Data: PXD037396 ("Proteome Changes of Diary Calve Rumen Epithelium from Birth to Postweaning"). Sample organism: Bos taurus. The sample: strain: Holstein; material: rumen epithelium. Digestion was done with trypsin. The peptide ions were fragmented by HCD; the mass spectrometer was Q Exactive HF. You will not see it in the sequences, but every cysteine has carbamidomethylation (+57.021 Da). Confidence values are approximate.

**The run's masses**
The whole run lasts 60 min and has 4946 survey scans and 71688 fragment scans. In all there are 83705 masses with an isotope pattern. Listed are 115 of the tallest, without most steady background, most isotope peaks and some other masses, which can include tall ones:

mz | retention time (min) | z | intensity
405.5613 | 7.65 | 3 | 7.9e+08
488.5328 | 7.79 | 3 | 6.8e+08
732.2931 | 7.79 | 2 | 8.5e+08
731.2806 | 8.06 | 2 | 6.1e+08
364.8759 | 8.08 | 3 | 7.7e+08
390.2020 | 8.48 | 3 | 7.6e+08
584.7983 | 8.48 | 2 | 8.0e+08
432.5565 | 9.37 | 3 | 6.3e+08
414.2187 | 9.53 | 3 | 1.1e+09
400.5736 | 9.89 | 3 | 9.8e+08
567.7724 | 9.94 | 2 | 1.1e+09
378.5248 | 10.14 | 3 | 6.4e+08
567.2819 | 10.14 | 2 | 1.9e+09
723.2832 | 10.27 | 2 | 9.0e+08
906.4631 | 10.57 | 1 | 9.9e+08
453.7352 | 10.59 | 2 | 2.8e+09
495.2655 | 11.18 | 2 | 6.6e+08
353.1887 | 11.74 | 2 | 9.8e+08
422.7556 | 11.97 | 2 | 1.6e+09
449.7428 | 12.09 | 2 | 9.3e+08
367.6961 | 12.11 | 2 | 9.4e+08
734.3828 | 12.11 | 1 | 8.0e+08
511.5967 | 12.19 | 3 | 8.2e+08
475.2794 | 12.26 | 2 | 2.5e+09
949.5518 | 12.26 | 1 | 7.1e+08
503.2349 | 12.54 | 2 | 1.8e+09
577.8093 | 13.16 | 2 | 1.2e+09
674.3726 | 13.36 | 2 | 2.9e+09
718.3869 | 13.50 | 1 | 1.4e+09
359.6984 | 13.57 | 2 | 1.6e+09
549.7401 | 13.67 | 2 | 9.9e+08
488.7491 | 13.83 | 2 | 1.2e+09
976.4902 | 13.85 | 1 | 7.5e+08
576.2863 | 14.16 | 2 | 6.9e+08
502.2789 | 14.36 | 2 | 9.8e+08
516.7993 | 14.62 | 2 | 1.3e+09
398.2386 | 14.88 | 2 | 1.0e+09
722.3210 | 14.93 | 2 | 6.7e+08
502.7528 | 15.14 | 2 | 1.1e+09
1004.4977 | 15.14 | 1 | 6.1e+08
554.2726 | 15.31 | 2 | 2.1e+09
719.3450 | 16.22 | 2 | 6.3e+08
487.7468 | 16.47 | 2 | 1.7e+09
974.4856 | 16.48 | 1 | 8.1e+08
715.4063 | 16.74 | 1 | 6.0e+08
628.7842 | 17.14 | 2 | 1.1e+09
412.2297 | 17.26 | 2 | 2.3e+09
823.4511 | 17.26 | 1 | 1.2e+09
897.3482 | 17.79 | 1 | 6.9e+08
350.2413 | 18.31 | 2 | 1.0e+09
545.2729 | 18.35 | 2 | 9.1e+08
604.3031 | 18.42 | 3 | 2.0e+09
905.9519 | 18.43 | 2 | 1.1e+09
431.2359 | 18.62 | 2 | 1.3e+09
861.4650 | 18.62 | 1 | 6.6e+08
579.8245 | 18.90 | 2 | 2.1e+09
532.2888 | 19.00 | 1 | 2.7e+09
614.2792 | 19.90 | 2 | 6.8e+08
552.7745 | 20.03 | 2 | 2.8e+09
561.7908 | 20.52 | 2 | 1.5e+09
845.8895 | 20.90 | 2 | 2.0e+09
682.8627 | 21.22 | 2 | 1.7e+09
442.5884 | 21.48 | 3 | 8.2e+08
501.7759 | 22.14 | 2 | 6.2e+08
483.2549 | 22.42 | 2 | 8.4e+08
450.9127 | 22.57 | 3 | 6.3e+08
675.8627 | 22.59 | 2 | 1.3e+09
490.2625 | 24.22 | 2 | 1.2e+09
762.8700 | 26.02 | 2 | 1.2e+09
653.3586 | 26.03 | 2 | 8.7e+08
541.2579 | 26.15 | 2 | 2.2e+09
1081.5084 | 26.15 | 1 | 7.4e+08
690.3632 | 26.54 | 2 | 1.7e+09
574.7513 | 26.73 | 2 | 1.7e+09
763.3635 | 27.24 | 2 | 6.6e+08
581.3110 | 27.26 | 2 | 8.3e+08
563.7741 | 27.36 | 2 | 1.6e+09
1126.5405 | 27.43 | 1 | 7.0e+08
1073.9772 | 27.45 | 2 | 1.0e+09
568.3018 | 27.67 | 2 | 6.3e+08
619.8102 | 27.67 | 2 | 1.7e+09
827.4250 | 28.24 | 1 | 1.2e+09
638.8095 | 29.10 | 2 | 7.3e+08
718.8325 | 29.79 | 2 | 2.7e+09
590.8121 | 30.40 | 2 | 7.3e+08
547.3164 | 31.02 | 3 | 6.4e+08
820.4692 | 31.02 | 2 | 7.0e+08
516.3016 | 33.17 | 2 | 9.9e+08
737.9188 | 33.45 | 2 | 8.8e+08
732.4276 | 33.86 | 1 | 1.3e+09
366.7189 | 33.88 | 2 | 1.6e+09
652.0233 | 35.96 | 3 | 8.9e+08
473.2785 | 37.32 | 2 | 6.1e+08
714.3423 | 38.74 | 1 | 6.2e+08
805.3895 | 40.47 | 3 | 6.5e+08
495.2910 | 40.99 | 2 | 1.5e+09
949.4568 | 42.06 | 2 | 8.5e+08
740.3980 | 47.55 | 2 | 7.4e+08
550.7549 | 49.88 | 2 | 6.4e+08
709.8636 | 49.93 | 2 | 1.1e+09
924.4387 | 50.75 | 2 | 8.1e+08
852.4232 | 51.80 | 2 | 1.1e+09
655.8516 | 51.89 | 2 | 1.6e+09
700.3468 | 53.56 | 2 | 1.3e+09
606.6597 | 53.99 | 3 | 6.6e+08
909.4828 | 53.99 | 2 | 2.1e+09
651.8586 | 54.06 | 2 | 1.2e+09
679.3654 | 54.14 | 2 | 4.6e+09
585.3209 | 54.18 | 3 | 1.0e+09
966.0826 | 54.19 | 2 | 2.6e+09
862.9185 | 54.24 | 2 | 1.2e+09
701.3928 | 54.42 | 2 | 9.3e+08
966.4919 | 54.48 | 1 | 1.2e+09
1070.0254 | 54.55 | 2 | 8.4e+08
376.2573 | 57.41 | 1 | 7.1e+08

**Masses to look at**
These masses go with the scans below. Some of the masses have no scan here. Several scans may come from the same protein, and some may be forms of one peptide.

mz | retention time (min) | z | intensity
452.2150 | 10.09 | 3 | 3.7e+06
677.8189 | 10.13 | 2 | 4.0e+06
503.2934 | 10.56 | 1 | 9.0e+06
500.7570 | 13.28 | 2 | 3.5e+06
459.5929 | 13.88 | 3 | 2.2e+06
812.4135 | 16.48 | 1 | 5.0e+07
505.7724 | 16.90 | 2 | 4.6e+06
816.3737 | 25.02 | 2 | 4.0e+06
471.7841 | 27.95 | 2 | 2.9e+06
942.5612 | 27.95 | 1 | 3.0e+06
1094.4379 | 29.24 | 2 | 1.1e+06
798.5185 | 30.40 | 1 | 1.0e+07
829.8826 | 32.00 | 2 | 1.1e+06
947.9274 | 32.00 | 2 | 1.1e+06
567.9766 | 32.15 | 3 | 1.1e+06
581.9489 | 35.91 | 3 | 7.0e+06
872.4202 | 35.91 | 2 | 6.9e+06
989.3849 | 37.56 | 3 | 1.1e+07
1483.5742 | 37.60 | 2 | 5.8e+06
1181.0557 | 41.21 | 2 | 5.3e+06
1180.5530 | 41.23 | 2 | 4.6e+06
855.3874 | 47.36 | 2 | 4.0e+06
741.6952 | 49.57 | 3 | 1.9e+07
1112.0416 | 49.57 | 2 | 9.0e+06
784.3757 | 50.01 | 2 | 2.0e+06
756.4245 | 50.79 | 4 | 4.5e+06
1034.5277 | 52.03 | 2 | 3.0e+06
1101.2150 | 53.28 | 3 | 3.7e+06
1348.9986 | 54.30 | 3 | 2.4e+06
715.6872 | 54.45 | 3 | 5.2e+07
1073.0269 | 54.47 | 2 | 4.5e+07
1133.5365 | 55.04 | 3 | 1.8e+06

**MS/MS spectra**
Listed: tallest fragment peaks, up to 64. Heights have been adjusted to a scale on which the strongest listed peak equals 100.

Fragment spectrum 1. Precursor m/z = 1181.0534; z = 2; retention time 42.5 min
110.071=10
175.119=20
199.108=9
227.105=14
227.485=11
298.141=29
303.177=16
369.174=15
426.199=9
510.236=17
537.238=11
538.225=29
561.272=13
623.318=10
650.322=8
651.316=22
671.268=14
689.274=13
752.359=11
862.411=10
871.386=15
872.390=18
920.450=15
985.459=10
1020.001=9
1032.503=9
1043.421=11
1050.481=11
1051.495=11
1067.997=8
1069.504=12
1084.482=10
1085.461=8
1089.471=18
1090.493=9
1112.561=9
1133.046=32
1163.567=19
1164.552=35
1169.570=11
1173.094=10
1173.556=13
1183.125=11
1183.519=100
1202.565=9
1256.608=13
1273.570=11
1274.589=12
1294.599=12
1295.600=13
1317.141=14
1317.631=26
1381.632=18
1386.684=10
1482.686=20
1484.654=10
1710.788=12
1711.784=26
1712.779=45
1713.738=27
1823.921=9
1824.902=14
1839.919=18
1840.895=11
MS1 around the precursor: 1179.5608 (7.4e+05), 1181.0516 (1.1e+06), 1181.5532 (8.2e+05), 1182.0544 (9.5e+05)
Marked peaks: 110.071 [imm H], 175.119 [y1], 510.236 [a5], 538.225 [b5], 623.318 [a6], 651.316 [b6], 752.359 [b7], 862.411 [b8-H2O], 871.386 [y6], 1050.481 [b10-H2O], 1085.461 [b19-NH3^2], 1163.567 [b11-H2O], 1164.552 [b11-NH3], 1710.788 [y14]
Possible identities: {"LDGN[Deamidated]HITQTSLPPDMYECLR": "75%", "none of these": "25%"}
Protein: Lumican (LUM, Q05443), if the peptide is right

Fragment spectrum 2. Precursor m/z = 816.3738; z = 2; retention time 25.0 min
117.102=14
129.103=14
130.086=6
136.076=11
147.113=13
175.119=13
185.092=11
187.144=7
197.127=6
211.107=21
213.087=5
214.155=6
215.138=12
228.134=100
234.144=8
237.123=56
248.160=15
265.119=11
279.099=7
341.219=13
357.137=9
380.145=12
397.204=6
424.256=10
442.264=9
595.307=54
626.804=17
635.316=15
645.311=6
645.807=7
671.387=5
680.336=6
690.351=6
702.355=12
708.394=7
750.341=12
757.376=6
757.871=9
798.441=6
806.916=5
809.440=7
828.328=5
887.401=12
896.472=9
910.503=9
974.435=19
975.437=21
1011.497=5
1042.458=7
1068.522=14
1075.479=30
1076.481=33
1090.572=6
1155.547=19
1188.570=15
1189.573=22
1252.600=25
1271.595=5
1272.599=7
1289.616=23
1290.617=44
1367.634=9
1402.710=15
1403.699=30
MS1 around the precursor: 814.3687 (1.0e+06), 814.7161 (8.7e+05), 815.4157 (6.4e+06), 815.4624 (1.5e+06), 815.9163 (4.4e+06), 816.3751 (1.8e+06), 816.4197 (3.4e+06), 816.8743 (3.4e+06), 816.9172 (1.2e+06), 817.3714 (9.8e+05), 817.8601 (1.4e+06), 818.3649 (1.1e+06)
Marked peaks: 129.103 [y1-H2O], 130.086 [y1-NH3], 136.076 [imm Y], 147.113 [y1], 234.144 [y2], 237.123 [a2], 265.119 [b2], 380.145 [b3], 397.204 [y3], 595.307 [y5], 626.804 [y12^2], 708.394 [y6], 809.440 [y7], 896.472 [y8], 1011.497 [y9], 1068.522 [y10], 1155.547 [y11], 1252.600 [y12], 1367.634 [y13]
Possible identities: {"TYDPSGDSTLPTYSK": "99%"}
Protein: Nucleolar protein 58 (NOP58, A0AAA9S0J8)
Likely also present: VQITLTSHDCGGLTK, charge 2, m/z 815.42; its peaks: 228.134 [b2], 248.160 [y2], 341.219 [b3], 442.264 [b4], 635.316 [y6], 750.341 [y7], 887.401 [y8], 974.435 [y9], 1075.479 [y10], 1188.570 [y11], 1289.616 [y12]

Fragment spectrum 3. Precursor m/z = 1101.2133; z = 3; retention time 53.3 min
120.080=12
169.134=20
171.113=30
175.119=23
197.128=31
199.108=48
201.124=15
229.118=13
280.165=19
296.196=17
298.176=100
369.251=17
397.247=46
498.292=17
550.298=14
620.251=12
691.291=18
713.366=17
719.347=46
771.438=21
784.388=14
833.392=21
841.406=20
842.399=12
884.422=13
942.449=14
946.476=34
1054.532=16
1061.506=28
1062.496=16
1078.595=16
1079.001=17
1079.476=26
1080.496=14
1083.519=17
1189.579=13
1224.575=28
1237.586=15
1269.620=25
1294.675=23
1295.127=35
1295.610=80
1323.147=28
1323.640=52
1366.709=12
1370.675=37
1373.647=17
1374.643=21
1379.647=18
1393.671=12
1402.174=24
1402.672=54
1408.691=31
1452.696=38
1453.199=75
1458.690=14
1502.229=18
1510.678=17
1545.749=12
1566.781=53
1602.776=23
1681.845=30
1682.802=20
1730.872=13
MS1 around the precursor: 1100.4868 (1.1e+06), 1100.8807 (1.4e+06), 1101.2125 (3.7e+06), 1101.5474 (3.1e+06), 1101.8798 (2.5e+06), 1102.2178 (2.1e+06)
Marked peaks: 120.080 [imm F], 169.134 [int(PV-CO)], 171.113 [a2], 175.119 [y1], 197.128 [int(PV)], 199.108 [b2], 201.124 [int(VT)], 229.118 [int(DL)], 280.165 [b3-H2O], 296.196 [int(PVV)], 298.176 [b3], 369.251 [a4], 397.247 [b4], 498.292 [b5], 719.347 [y7], 833.392 [y8], 946.476 [y9], 1054.532 [b11-H2O], 1061.506 [y10], 1224.575 [y11], 1237.586 [y23-H2O^2], 1295.127 [y24^2], 1295.610 [y12], 1323.640 [y25^2], 1393.671 [y27-H2O^2], 1402.672 [y27^2], 1408.691 [y13], 1453.199 [y28^2], 1545.749 [y14], 1602.776 [y15], 1681.845 [b17-H2O]
Possible identities: {"TPVVTGTGPN[Deamidated]FSLGELQGHLAYDLNPASTGMR": "30%", "TPVVTGTGPNFSLGELQ[Deamidated]GHLAYDLNPASTGMR": "30%", "TPVVTGTGPNFSLGELQGHLAYDLNPASTGMR as its M+1 isotope": "5%", "none of these": "35%"}
Protein: Nuclear factor 1 (NFIC, A0AAA9TBG7), if the peptide is right

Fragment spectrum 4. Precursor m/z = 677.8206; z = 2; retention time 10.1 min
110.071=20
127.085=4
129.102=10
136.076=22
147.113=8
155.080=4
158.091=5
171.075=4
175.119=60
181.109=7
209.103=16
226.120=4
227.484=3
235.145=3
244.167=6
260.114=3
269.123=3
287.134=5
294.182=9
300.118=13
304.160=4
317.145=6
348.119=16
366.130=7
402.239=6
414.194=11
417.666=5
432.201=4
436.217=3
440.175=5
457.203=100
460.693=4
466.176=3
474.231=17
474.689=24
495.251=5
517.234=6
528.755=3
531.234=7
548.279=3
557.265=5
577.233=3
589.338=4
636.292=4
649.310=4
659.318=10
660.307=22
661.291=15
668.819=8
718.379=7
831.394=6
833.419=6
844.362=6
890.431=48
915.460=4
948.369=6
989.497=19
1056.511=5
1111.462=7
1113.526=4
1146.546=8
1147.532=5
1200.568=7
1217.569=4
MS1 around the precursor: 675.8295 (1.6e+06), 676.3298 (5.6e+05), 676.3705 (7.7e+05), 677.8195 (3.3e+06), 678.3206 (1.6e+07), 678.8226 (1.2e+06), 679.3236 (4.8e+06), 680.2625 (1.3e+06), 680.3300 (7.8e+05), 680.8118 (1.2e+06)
Marked peaks: 110.071 [imm H], 129.102 [y1-H2O], 147.113 [y1], 181.109 [a2], 209.103 [b2], 294.182 [y2], 417.666 [b7^2], 440.175 [b4], 466.176 [b8-NH3^2], 474.689 [b8^2], 531.234 [b9^2], 577.233 [b5], 668.819 [precursor-H2O^2], 915.460 [y7], 948.369 [b8], 1146.546 [y9], 1200.568 [y10-NH3], 1217.569 [y10]
Possible identities: {"HACAHQENIFK": "99%"}
Protein: Agrin (AGRN, A0A3Q1LTY7)

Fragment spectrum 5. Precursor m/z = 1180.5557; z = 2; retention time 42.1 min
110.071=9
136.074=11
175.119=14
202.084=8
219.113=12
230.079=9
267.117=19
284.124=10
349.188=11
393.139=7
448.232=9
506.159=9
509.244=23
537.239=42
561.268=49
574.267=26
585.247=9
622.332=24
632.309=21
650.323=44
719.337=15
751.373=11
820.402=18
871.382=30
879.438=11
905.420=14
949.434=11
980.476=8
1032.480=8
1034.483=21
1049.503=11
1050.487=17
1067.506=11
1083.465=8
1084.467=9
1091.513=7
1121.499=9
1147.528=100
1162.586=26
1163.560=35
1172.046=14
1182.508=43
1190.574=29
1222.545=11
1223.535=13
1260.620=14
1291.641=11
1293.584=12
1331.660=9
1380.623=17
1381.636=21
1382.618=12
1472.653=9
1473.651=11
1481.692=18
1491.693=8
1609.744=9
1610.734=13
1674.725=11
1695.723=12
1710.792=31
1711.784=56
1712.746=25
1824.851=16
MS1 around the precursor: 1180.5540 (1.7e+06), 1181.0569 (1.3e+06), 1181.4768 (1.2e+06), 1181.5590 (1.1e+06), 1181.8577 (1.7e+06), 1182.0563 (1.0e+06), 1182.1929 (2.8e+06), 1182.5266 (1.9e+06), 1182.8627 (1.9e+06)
Marked peaks: 110.071 [imm H], 136.074 [imm Y], 175.119 [y1], 448.232 [y3], 509.244 [a5], 537.239 [b5], 622.332 [a6], 632.309 [b6-H2O], 650.323 [b6], 751.373 [b7], 871.382 [y6], 879.438 [b8], 980.476 [b9], 1049.503 [b10-H2O], 1050.487 [b10-NH3], 1067.506 [b10], 1083.465 [y8], 1084.467 [y8 13C], 1162.586 [b11-H2O], 1163.560 [b11-NH3], 1172.046 [precursor-NH3^2], 1260.620 [b12-NH3], 1293.584 [y10], 1380.623 [y11], 1381.636 [y11 13C], 1481.692 [y12], 1609.744 [y13], 1610.734 [y13 13C], 1710.792 [y14], 1711.784 [y14 13C]
Possible identities: {"LDGNHITQTSLPPDMYECLR": "99%"}
Protein: Lumican (LUM, Q05443)

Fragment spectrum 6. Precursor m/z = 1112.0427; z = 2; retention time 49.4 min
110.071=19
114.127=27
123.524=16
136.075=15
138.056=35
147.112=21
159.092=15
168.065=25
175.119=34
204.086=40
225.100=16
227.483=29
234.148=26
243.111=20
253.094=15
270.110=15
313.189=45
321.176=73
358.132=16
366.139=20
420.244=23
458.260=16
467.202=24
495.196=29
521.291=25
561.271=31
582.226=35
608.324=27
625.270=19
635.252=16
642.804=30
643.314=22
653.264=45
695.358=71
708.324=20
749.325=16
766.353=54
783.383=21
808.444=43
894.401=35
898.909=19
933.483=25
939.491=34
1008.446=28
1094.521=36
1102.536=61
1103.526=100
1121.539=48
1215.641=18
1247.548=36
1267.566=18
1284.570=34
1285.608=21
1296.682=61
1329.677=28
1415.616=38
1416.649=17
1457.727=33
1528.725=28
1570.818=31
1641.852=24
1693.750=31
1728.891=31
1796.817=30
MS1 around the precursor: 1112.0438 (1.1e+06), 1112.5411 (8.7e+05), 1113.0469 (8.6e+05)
Marked peaks: 110.071 [imm H], 136.075 [imm Y], 147.112 [y1], 225.100 [b2-H2O], 234.148 [y2], 243.111 [b2], 253.094 [int(DH)], 313.189 [int(ALQ)], 321.176 [y3], 358.132 [b3], 420.244 [y4], 467.202 [a4], 495.196 [b4], 521.291 [y5], 561.271 [b10^2], 582.226 [b5], 608.324 [y6], 625.270 [a6], 635.252 [b6-H2O], 642.804 [b11^2], 653.264 [b6], 695.358 [y7], 708.324 [b12^2], 749.325 [b7-NH3], 766.353 [b7], 808.444 [y8], 894.401 [b8], 933.483 [y17^2], 939.491 [y9], 1008.446 [b9], 1102.536 [y10], 1103.526 [precursor-NH3^2], 1121.539 [b10], 1215.641 [y11], 1267.566 [b11-NH3], 1329.677 [y12], 1415.616 [b12], 1457.727 [y13], 1528.725 [b13], 1570.818 [y14], 1641.852 [y15], 1728.891 [y16]
Possible identities: {"NQDHSALQNLYMLSSTVSSK": "99%"}
Protein: PGM2 protein (PGM2, A6QQ11)

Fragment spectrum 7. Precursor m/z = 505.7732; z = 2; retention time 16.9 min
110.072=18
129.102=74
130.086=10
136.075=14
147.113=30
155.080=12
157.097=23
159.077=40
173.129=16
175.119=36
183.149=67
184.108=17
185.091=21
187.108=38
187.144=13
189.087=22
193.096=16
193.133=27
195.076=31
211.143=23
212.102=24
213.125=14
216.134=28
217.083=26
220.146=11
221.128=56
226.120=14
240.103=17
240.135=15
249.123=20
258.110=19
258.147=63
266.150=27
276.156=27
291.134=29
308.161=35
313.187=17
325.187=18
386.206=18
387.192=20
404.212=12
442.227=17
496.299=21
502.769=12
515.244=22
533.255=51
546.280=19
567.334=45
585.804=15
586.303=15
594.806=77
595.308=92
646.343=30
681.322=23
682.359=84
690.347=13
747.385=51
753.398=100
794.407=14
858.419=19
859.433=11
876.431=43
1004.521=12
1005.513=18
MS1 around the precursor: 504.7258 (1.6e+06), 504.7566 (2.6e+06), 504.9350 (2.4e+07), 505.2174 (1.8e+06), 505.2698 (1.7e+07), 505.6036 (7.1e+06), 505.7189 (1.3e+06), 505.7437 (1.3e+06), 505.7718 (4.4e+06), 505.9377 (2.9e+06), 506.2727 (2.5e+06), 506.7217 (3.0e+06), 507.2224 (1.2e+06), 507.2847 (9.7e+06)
Marked peaks: 110.072 [imm H], 175.119 [y1], 240.135 [b3-H2O], 258.147 [b3], 386.206 [b4], 496.299 [y4], 515.244 [b5], 753.398 [y6]
Possible identities: {"AVSQELAHR": "85%", "none of these": "15%"}
Protein: Uncharacterized LOC507942 (MGC152281, A0A3Q1LUA6)

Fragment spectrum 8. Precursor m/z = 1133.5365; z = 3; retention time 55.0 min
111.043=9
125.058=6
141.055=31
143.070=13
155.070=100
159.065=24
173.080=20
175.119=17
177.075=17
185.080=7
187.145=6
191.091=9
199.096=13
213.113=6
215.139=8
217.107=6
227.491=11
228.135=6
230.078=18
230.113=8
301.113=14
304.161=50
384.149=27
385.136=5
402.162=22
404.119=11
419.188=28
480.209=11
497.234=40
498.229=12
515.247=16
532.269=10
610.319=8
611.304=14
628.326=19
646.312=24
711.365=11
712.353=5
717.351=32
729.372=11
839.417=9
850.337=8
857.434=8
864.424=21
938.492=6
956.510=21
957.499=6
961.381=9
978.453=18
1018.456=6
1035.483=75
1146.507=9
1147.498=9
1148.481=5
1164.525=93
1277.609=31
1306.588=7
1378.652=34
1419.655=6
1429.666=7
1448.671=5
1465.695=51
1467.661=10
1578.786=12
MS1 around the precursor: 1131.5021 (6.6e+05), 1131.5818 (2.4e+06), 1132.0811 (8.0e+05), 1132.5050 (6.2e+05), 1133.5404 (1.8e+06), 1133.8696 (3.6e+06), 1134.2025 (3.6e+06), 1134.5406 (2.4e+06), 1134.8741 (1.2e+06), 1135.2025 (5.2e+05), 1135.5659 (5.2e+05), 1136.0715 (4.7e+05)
Marked peaks: 175.119 [y1], 187.145 [int(TL-CO)], 215.139 [int(TL)], 228.135 [int(QV)], 230.078 [b2], 230.113 [int(TQ)], 301.113 [b3], 304.161 [y2], 384.149 [b4-H2O], 385.136 [b4-NH3], 402.162 [b4], 419.188 [y3], 497.234 [b5-H2O], 498.229 [b5-NH3], 515.247 [b5], 532.269 [y4], 610.319 [b6-H2O], 611.304 [b6-NH3], 628.326 [b6], 646.312 [y5], 711.365 [b7-H2O], 712.353 [b7-NH3], 717.351 [y6], 729.372 [b7], 839.417 [b8-H2O], 857.434 [b8], 864.424 [y7], 938.492 [b9-H2O], 956.510 [b9], 978.453 [y8], 1018.456 [y9-NH3], 1035.483 [y9], 1146.507 [y10-H2O], 1147.498 [y10-NH3], 1164.525 [y10], 1277.609 [y11], 1378.652 [y12], 1448.671 [y13-NH3], 1465.695 [y13], 1578.786 [y14]
Possible identities: {"DNATLLTQVQTTMCENLSTIEGNFANIDER": "99%"}
Protein: Dynactin subunit 2 (DCTN2, Q3ZCF0)

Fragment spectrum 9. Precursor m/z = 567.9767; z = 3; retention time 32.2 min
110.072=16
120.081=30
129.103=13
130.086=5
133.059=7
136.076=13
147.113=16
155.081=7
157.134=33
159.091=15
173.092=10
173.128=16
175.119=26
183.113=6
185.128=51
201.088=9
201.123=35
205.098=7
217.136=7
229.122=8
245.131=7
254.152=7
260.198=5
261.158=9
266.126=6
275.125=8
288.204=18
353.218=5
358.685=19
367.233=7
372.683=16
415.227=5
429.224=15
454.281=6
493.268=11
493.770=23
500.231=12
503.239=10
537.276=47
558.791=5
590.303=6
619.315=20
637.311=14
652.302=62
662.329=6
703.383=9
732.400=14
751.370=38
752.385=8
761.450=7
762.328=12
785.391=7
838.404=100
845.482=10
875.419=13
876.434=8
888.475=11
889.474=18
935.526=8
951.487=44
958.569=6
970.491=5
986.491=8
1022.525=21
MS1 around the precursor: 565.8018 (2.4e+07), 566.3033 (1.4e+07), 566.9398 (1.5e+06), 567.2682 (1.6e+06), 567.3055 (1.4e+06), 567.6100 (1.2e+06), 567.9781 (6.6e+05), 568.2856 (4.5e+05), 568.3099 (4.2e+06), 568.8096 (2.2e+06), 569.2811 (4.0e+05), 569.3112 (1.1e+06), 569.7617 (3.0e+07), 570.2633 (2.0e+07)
Marked peaks: 110.072 [imm H], 120.081 [imm F], 175.119 [y1], 266.126 [b2], 372.683 [b6^2], 429.224 [b7^2], 500.231 [b4], 619.315 [y6], 732.400 [y7], 845.482 [y8], 958.569 [y9]
Possible identities: {"HQPHPFLLLGTTANR": "99%"}
Protein: Mannose-1-phosphate guanylyltransferase regulatory subunit alpha (GMPPA, E1BEN4)
Likely also present: LALSVDGAYAR, charge 2, m/z 568.31; its peaks: 185.128 [b2], 537.276 [y5], 652.302 [y6], 751.370 [y7], 838.404 [y8], 951.487 [y9], 1022.525 [y10]

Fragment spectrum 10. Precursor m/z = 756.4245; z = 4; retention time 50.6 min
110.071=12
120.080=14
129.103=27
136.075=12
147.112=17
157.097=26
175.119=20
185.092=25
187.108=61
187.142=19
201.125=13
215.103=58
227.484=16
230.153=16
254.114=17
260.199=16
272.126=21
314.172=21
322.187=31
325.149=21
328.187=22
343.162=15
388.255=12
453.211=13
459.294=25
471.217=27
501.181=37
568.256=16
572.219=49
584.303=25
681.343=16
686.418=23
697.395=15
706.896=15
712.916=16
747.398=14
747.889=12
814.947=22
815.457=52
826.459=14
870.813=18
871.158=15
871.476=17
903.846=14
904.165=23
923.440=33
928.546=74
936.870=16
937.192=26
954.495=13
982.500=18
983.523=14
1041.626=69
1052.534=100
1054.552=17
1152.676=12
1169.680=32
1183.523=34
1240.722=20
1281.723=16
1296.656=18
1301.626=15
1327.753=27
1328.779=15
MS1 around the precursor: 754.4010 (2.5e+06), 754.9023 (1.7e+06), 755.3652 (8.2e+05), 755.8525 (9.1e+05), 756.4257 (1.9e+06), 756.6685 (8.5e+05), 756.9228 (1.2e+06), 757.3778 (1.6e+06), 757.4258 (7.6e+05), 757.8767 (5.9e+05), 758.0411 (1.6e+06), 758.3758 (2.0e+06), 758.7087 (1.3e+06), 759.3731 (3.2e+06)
Marked peaks: 110.071 [imm H], 187.108 [a2], 215.103 [b2], 314.172 [b3], 712.916 [b13-H2O^2], 814.947 [b15^2], 826.459 [y7], 870.813 [y23^3], 871.476 [b16^2], 903.846 [y24^3], 936.870 [y25^3], 1281.723 [y11]
Possible identities: {"DVVVGQRPVHLLEDAITKPELRPCPAL": "60%", "none of these": "40%"}
Protein: Agrin (AGRN, A0A3Q1LTY7), if the peptide is right
Likely also present: VDIMENQIMDFR, charge 2, m/z 755.85; its peaks: 175.119 [y1], 322.187 [y2], 328.187 [b3], 568.256 [y4], 681.343 [y5], 923.440 [y7], 1183.523 [y9]

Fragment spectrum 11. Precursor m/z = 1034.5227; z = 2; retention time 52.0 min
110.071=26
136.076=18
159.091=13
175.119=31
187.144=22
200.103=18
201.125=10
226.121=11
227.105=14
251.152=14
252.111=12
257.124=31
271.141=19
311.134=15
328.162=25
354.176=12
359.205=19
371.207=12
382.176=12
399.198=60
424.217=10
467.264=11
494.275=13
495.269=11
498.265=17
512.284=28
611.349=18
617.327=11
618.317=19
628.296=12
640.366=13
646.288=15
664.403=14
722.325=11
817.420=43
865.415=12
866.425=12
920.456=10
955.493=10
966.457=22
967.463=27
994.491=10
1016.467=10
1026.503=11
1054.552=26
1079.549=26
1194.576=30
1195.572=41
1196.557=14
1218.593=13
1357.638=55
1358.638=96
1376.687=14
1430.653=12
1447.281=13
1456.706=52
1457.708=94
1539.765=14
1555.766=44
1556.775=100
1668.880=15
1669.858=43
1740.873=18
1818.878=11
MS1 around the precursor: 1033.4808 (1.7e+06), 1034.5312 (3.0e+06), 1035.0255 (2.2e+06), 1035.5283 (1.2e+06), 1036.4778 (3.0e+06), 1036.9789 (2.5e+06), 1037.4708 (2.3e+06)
Marked peaks: 136.076 [imm Y], 175.119 [y1], 200.103 [int(AQ)], 257.124 [b3], 271.141 [int(AQA)], 311.134 [b4-NH3], 328.162 [b4], 371.207 [a5], 382.176 [b5-NH3], 399.198 [b5], 494.275 [y4], 512.284 [b6], 611.349 [b7], 865.415 [y7], 866.425 [y7 13C], 966.457 [y8], 967.463 [y8 13C], 1079.549 [y9], 1194.576 [y10], 1195.572 [y10 13C], 1357.638 [y11], 1358.638 [y11 13C], 1456.706 [y12], 1457.708 [y12 13C], 1555.766 [y13], 1556.775 [b15-NH3]
Possible identities: {"GAQAAIVVYDITNQETFAR as its M+1 isotope": "45%", "none of these": "55%"}
Protein: RAB5B, member RAS oncogene family (RAB5B, F1MNI4), if the peptide is right

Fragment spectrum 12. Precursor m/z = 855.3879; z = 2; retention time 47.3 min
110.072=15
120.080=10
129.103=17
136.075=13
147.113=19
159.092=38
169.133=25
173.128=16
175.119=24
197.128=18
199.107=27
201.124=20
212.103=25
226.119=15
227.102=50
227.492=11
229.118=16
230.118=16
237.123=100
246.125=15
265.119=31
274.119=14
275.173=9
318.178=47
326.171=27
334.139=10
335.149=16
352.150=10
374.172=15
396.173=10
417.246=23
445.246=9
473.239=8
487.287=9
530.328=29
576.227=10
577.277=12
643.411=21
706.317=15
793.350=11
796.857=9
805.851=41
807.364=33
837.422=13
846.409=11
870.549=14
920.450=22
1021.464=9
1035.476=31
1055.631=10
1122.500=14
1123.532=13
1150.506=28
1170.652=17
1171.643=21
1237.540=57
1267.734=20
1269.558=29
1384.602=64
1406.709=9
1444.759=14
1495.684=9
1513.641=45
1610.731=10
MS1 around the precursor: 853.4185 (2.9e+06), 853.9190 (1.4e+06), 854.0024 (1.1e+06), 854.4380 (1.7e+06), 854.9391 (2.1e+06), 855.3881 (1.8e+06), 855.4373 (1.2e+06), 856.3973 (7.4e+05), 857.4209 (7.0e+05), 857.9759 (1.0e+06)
Marked peaks: 120.080 [imm F], 169.133 [a2], 175.119 [y1], 197.128 [b2], 326.171 [b3], 335.149 [y2], 374.172 [int(PEF)], 445.246 [a4], 473.239 [b4], 576.227 [int(PEFSD)], 577.277 [y4], 706.317 [y5], 796.857 [y13-H2O^2], 805.851 [y13^2], 807.364 [y6], 920.450 [y7], 1035.476 [y8], 1150.506 [y9], 1237.540 [y10], 1384.602 [y11], 1513.641 [y12]
Possible identities: {"VPEFSDDLTELECR": "99%"}
Protein: Prostaglandin F2 receptor negative regulator (PTGFRN, F1MT41)

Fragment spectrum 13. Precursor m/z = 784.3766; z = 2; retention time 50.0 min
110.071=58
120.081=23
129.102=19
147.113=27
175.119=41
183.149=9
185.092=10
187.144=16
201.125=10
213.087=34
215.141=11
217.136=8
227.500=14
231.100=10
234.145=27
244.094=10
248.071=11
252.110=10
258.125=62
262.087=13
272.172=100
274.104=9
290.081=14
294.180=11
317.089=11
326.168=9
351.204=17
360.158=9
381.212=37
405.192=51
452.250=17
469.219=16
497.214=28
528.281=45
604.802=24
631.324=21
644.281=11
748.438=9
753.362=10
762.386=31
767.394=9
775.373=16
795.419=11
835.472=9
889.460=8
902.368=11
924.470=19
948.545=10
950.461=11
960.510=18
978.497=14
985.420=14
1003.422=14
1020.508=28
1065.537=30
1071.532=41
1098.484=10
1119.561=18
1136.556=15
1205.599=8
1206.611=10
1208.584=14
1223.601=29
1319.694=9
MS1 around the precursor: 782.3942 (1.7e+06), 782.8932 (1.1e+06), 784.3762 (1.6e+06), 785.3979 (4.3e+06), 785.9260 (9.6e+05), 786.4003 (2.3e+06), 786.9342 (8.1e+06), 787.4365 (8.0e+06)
Marked peaks: 110.071 [imm H], 120.081 [imm F], 129.102 [y1-H2O], 147.113 [y1], 185.092 [a2], 213.087 [b2], 294.180 [y2], 351.204 [y3], 360.158 [b3], 452.250 [y4], 469.219 [a4], 497.214 [b4], 604.802 [y10^2], 644.281 [b5], 775.373 [precursor-H2O^2], 795.419 [y7], 902.368 [b7], 924.470 [y8], 985.420 [b8-H2O], 1003.422 [b8], 1071.532 [y9], 1098.484 [b9-H2O], 1208.584 [y10]
Possible identities: {"[Delta:H(2)C(2)]-EGFHFEETLTGFK": "75%", "none of these": "25%"}
Protein: PGM2 protein (PGM2, A6QQ11), if the peptide is right

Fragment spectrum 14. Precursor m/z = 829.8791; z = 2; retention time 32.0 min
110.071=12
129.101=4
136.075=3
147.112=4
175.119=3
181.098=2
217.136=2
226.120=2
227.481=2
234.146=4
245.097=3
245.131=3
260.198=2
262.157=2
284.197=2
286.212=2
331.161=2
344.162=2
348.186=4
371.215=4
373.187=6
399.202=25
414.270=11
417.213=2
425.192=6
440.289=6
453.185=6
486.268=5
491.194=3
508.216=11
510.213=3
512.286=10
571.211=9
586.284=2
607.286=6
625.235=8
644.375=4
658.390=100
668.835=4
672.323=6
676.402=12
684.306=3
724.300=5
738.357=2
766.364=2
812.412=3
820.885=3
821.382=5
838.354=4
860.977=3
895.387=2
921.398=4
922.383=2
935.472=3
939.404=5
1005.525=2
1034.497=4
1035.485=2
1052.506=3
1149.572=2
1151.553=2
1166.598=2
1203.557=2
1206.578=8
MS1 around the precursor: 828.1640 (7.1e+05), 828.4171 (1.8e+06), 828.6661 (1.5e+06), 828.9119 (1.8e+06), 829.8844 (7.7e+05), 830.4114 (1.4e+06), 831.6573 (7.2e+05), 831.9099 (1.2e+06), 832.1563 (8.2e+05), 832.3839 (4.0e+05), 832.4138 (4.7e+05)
Marked peaks: 110.071 [imm H], 129.101 [y1-H2O], 147.112 [y1], 234.146 [y2], 331.161 [y3-NH3], 348.186 [y3], 425.192 [a4], 453.185 [b4], 491.194 [y4-NH3], 508.216 [y4], 510.213 [b5], 607.286 [y5], 625.235 [b6], 672.323 [y12^2], 724.300 [b7], 820.885 [precursor-H2O^2], 821.382 [precursor-NH3^2], 838.354 [b8], 921.398 [b9-H2O], 922.383 [b9-NH3], 935.472 [y8], 939.404 [b9], 1149.572 [y10], 1151.553 [b11], 1206.578 [y11]
Possible identities: {"FN[Ammonia-loss]AHGDVNTIVCNSK": "70%", "none of these": "30%"}
Protein: Galectin-1 (LGALS1, P11116), if the peptide is right

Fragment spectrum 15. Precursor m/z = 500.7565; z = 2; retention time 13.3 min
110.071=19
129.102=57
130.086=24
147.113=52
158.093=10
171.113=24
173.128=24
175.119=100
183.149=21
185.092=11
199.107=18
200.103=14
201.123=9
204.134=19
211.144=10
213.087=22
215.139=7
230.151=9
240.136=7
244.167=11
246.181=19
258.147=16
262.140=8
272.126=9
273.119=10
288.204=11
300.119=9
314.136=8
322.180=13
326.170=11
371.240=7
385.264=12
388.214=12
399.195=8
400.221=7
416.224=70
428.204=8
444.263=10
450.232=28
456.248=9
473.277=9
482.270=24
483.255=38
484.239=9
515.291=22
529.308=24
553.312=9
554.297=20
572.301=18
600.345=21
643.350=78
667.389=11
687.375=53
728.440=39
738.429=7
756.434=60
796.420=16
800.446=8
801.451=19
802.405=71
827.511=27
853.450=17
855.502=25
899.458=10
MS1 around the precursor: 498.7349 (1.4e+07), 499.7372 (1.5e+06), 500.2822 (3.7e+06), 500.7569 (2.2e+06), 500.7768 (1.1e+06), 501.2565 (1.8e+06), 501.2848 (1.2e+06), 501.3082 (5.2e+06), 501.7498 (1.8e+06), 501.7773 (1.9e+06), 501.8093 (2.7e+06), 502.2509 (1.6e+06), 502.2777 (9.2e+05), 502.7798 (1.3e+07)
Marked peaks: 158.093 [y1-NH3], 171.113 [a2], 175.119 [y1], 199.107 [b2], 300.119 [int(PDS)], 314.136 [b3], 399.195 [y4-NH3], 416.224 [y4], 450.232 [y9^2], 484.239 [int(PDSAL)], 529.308 [y5], 600.345 [y6], 687.375 [y7], 802.405 [y8], 899.458 [y9]
Possible identities: {"TPDSALPGSR": "99%"}
Protein: Prostaglandin F2 receptor negative regulator (PTGFRN, F1MT41)

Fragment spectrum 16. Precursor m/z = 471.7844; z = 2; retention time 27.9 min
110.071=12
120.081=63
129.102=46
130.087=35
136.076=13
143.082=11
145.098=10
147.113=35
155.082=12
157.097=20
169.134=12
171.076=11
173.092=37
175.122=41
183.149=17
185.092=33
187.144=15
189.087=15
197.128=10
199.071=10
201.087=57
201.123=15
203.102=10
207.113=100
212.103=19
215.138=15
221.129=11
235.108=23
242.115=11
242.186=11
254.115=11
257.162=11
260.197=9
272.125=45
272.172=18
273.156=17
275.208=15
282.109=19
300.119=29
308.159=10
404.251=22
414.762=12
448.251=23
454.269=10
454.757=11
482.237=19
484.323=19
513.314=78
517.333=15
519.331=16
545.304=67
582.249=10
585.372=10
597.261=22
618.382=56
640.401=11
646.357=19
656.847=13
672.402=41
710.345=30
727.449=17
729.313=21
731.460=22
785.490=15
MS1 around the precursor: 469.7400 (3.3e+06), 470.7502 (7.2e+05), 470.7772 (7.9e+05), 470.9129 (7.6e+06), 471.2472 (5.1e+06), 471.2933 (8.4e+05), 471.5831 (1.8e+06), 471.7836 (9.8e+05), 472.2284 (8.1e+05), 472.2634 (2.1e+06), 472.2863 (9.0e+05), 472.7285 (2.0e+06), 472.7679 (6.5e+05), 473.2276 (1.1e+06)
Marked peaks: 129.102 [y1-H2O], 130.087 [y1-NH3], 147.113 [y1], 212.103 [b2], 308.159 [b3-NH3], 404.251 [y4], 414.762 [y8^2], 517.333 [y5], 618.382 [y6], 731.460 [y7]
Possible identities: {"NPLTLASVK": "99%"}
Protein: PGM2 protein (PGM2, A6QQ11)

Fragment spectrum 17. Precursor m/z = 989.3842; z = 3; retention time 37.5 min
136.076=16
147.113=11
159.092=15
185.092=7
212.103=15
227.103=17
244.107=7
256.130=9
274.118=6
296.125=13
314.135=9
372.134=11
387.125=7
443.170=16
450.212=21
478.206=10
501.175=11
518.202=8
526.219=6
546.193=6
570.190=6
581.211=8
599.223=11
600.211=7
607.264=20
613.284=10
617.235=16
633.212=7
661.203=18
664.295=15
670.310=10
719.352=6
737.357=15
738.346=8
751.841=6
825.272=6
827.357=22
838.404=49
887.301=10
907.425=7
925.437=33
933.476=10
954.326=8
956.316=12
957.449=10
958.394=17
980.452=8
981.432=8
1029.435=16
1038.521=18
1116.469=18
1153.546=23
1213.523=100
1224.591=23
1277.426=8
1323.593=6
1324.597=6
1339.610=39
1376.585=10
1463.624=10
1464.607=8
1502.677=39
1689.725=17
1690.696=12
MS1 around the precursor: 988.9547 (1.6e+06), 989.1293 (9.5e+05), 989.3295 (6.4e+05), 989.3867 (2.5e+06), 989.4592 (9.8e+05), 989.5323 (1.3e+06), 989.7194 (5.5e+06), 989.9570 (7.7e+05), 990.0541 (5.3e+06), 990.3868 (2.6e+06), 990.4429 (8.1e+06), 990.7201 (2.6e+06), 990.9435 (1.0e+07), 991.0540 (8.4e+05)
Marked peaks: 136.076 [imm Y], 147.113 [y1], 256.130 [int(PSA)], 296.125 [int(PES-H2O)], 314.135 [int(PES)], 372.134 [int(PNC)], 443.170 [int(PNCA)], 501.175 [int(PECN)], 518.202 [a5], 546.193 [b5], 599.223 [b6-H2O], 600.211 [b6-NH3], 607.264 [y10^2], 617.235 [b6], 661.203 [int(PECNC)], 664.295 [y5], 827.357 [y6], 958.394 [y7], 1029.435 [y8], 1116.469 [y9], 1213.523 [y10], 1277.426 [b11], 1376.585 [y11], 1463.624 [y12], 1689.725 [y14]
Possible identities: {"SSPNCAPECNCPESYPSAMYCDELK": "99%"}
Protein: Lumican (LUM, Q05443)

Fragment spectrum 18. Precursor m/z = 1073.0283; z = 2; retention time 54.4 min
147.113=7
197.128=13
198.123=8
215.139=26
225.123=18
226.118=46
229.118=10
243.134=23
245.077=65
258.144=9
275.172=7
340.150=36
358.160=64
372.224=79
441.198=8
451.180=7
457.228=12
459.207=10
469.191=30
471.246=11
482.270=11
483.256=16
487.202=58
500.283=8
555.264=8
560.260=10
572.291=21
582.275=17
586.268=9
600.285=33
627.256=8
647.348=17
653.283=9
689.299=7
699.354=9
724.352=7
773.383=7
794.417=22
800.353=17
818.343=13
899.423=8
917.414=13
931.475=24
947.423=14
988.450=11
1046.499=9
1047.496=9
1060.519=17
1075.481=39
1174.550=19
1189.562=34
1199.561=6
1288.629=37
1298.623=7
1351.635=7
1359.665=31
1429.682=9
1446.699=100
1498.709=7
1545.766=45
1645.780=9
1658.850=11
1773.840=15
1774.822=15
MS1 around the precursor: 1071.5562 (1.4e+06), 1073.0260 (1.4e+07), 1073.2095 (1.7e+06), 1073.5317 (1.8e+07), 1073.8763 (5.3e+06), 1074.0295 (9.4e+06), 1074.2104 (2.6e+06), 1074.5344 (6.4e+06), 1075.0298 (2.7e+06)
Marked peaks: 147.113 [y1], 198.123 [int(QP-CO)], 215.139 [a2], 225.123 [b2-H2O], 226.118 [int(QP)], 229.118 [int(LD)], 243.134 [b2], 245.077 [int(DE)], 258.144 [y2-NH3], 275.172 [y2], 340.150 [b3-H2O], 358.160 [b3], 372.224 [y3], 457.228 [int(DELV)], 459.207 [a4], 469.191 [b4-H2O], 471.246 [int(LDEL)], 482.270 [y4-H2O], 483.256 [y4-NH3], 487.202 [b4], 500.283 [y4], 560.260 [int(HFFQ)], 572.291 [a5], 582.275 [b5-H2O], 600.285 [b5], 647.348 [y5], 699.354 [b6], 773.383 [y13^2], 794.417 [y6], 931.475 [y7], 1060.519 [y8], 1189.562 [y9], 1288.629 [y10], 1351.635 [b12], 1359.665 [y11], 1429.682 [y12-NH3], 1446.699 [y12], 1498.709 [b13], 1545.766 [y13], 1645.780 [b14], 1658.850 [y14], 1773.840 [b15]
Possible identities: {"ELDELVSAVEEHFFQPQK": "99%"}
Protein: PGM2 protein (PGM2, A6QQ11)

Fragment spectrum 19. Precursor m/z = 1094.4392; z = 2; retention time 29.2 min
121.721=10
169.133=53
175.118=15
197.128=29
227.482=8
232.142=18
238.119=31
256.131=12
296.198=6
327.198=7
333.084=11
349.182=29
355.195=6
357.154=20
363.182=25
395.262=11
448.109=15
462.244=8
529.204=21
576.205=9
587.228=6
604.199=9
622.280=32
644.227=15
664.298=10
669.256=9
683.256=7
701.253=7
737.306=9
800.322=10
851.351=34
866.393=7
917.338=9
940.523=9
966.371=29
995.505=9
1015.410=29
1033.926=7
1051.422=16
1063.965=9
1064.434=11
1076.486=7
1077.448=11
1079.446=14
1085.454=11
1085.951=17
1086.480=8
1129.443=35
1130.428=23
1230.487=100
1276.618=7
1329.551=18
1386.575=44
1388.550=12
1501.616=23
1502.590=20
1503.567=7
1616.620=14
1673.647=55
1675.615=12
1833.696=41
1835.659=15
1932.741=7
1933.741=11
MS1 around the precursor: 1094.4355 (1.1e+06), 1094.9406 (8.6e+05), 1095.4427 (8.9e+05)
Marked peaks: 169.133 [int(PV-CO)], 175.118 [y1], 197.128 [int(PV)], 232.142 [y2], 238.119 [b3-H2O], 256.131 [b3], 333.084 [int(CGD)], 355.195 [b4], 363.182 [y3], 448.109 [int(CGDD)], 462.244 [y4], 529.204 [int(PVCGD)], 622.280 [y5], 669.256 [b7-H2O], 737.306 [y6], 851.351 [y7], 917.338 [y16^2], 966.371 [y8], 1015.410 [y18^2], 1085.454 [precursor-H2O^2], 1085.951 [precursor-H2O^2 13C], 1129.443 [y9], 1230.487 [y10], 1329.551 [y11], 1386.575 [y12], 1501.616 [y13], 1616.620 [y14], 1673.647 [y15], 1833.696 [y16], 1932.741 [y17], 1933.741 [y17 13C]
Possible identities: {"GTPVCGDDGVTYDNDCVMGR": "99%"}
Protein: Agrin (AGRN, A0A3Q1LTY7)

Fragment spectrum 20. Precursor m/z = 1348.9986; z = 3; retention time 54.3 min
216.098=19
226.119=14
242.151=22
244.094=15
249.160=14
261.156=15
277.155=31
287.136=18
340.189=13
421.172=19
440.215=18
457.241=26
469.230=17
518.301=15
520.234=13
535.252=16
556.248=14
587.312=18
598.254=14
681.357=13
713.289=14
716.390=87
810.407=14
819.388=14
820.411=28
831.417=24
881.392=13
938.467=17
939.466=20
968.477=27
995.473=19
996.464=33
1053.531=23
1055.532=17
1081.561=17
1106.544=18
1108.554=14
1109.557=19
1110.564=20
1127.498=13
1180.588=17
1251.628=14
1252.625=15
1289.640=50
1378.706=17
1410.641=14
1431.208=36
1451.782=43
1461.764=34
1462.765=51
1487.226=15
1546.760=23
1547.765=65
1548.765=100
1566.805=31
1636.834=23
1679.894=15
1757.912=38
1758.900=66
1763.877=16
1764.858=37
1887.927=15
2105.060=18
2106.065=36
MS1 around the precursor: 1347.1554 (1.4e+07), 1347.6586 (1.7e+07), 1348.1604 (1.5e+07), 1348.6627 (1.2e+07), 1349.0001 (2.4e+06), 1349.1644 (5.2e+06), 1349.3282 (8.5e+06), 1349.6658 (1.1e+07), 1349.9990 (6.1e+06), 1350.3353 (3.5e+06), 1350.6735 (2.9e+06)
Marked peaks: 261.156 [y2], 287.136 [int(SQA)], 340.189 [int(LEP)], 440.215 [b5-NH3], 457.241 [b5], 681.357 [b7-H2O], 713.289 [int(PQAWDD)], 716.390 [y7], 810.407 [b8-H2O], 831.417 [y8], 968.477 [y9], 1055.532 [b10], 1081.561 [y10], 1289.640 [y24^2], 1431.208 [y26^2], 1451.782 [y14], 1487.226 [y27-NH3^2], 1546.760 [b14-H2O], 1566.805 [y15], 1679.894 [y16], 1763.877 [b16]
Possible identities: {"GISQAIEENLEPWPQAWDDSVLN[Deamidated]GSLLLHDPSASINK": "90%"}
Protein: PGM2 protein (PGM2, A6QQ11)

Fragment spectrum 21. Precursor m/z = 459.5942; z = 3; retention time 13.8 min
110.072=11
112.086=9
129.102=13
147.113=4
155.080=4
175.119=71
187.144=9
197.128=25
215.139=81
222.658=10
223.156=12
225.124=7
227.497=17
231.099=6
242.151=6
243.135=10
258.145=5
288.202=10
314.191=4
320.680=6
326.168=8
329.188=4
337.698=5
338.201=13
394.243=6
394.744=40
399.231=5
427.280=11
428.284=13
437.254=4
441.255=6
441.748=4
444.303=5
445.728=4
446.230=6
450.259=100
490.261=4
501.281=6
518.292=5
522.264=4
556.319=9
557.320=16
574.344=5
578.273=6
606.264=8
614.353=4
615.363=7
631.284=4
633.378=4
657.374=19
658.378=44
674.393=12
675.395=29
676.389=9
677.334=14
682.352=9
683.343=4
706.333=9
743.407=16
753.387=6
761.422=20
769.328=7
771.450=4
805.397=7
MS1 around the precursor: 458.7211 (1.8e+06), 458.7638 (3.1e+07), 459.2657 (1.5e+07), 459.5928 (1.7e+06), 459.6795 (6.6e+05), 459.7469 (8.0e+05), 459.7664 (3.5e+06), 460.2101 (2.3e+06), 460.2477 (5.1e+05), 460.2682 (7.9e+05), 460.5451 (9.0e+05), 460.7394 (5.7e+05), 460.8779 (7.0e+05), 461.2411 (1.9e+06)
Marked peaks: no ion series assigned
Possible identities: not identified

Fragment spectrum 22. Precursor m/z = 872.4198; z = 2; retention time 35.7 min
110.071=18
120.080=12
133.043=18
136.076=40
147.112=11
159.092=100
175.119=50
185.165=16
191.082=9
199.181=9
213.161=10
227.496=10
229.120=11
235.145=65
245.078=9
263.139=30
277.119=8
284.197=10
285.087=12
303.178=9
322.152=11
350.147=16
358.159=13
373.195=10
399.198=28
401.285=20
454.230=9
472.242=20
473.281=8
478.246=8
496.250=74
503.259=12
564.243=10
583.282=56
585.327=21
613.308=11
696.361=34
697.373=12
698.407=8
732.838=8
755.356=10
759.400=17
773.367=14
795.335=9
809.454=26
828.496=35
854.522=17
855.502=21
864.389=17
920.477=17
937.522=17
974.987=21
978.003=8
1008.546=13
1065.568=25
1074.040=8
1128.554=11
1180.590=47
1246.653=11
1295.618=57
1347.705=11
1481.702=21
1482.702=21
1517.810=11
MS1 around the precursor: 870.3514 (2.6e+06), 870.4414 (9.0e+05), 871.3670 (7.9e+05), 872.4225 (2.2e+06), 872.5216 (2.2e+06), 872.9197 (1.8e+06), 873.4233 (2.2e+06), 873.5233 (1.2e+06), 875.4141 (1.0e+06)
Marked peaks: 110.071 [imm H], 136.076 [imm Y], 147.112 [y1], 159.092 [imm W], 235.145 [a2], 263.139 [b2], 322.152 [int(SPH)], 350.147 [int(YW)], 399.198 [y3], 478.246 [y4-H2O], 496.250 [y4], 564.243 [b4], 583.282 [y5], 696.361 [y6], 732.838 [b13-H2O^2], 809.454 [y7], 920.477 [y8-NH3], 937.522 [y8], 1008.546 [y9], 1065.568 [y10], 1180.590 [y11], 1295.618 [y12], 1481.702 [y13], 1482.702 [b13]
Possible identities: {"VYWDN[Deamidated]GAQIISPHDK": "99%"}
Protein: PGM2 protein (PGM2, A6QQ11)

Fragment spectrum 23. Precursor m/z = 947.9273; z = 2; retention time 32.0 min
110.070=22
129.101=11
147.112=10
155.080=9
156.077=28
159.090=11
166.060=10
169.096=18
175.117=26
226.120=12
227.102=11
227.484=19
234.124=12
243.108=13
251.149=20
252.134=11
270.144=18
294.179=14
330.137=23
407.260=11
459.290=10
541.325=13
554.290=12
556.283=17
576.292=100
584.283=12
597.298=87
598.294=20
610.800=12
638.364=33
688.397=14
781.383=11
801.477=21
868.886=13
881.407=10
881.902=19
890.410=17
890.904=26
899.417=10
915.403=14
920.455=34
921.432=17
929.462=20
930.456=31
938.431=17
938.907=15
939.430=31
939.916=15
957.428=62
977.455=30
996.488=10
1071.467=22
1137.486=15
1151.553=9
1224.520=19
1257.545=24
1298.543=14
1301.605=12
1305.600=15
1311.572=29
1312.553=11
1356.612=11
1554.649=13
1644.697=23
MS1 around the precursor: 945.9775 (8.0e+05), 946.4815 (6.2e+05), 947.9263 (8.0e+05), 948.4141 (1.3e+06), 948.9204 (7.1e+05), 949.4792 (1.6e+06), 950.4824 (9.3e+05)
Marked peaks: 110.070 [imm H], 159.090 [imm W], 175.117 [y1], 251.149 [b2], 957.428 [y7], 1071.467 [y8], 1257.545 [y9], 1356.612 [b11-H2O], 1644.697 [y12]
Possible identities: {"IHCNLWNPPNQCWR": "90%"}
Protein: Trappin-6 (O62652)

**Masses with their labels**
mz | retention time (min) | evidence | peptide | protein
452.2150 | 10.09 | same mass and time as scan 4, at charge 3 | HACAHQENIFK | AGRN
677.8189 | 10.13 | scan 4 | HACAHQENIFK | AGRN
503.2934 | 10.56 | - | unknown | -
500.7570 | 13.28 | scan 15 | TPDSALPGSR | PTGFRN
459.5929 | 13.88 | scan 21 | unknown | -
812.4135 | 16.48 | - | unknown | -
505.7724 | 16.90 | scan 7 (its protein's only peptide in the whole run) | AVSQELAHR | Uncharacterized LOC507942 (A0A3Q1LUA6) (rests on one peptide)
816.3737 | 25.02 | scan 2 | TYDPSGDSTLPTYSK | NOP58
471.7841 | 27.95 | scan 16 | NPLTLASVK | PGM2
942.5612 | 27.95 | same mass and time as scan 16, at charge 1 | NPLTLASVK | PGM2
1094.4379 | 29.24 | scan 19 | GTPVCGDDGVTYDNDCVMGR | AGRN
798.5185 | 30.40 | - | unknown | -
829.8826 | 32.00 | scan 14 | FN[Ammonia-loss]AHGDVNTIVCNSK (uncertain) | LGALS1, if the peptide is right
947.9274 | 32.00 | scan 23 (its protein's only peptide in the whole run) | IHCNLWNPPNQCWR | Trappin-6 (O62652) (rests on one peptide)
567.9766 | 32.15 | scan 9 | HQPHPFLLLGTTANR | GMPPA
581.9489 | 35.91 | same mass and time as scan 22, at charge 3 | VYWDN[Deamidated]GAQIISPHDK | PGM2
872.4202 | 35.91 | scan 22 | VYWDN[Deamidated]GAQIISPHDK | PGM2
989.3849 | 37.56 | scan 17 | SSPNCAPECNCPESYPSAMYCDELK | LUM
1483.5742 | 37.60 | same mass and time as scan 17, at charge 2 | SSPNCAPECNCPESYPSAMYCDELK | LUM
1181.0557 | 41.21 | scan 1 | LDGN[Deamidated]HITQTSLPPDMYECLR (uncertain) | LUM, if the peptide is right
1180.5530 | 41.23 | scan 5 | LDGNHITQTSLPPDMYECLR | LUM
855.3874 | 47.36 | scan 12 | VPEFSDDLTELECR | PTGFRN
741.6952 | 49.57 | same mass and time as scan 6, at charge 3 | NQDHSALQNLYMLSSTVSSK | PGM2
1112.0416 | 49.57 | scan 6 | NQDHSALQNLYMLSSTVSSK | PGM2
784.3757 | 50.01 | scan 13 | [Delta:H(2)C(2)]-EGFHFEETLTGFK (uncertain) | PGM2, if the peptide is right
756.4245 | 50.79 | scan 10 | DVVVGQRPVHLLEDAITKPELRPCPAL (uncertain) | AGRN, if the peptide is right
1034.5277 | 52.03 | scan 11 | GAQAAIVVYDITNQETFAR as its M+1 isotope (only a guess) | RAB5B, if the peptide is right
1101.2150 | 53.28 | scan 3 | TPVVTGTGPN[Deamidated]FSLGELQGHLAYDLNPASTGMR (only a guess) | NFIC, if the peptide is right
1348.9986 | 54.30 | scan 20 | GISQAIEENLEPWPQAWDDSVLN[Deamidated]GSLLLHDPSASINK | PGM2
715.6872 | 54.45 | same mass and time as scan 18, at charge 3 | ELDELVSAVEEHFFQPQK | PGM2
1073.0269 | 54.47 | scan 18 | ELDELVSAVEEHFFQPQK | PGM2
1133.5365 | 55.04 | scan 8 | DNATLLTQVQTTMCENLSTIEGNFANIDER | DCTN2

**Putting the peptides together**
- Scans 4 and 19: 2 peptides of Agrin (AGRN, A0A3Q1LTY7). These scans cover residues 303-313 and 355-374 of its 2068 residues. Scan 10 may belong here too.
- Scans 5 and 17: 2 peptides of Lumican (LUM, Q05443). These scans cover residues 37-61 and 315-334 of its 342 residues. Scan 1 may belong here too.
- Scans 6, 16, 18, 20 and 22: 5 peptides of PGM2 protein (PGM2, A6QQ11). These scans cover residues 43-51, 191-242, 378-397 and 602-619 of its 627 residues. Scan 13 may belong here too.
- Scans 12 and 15: 2 peptides of Prostaglandin F2 receptor negative regulator (PTGFRN, F1MT41). These scans cover residues 320-329 and 417-430 of its 879 residues.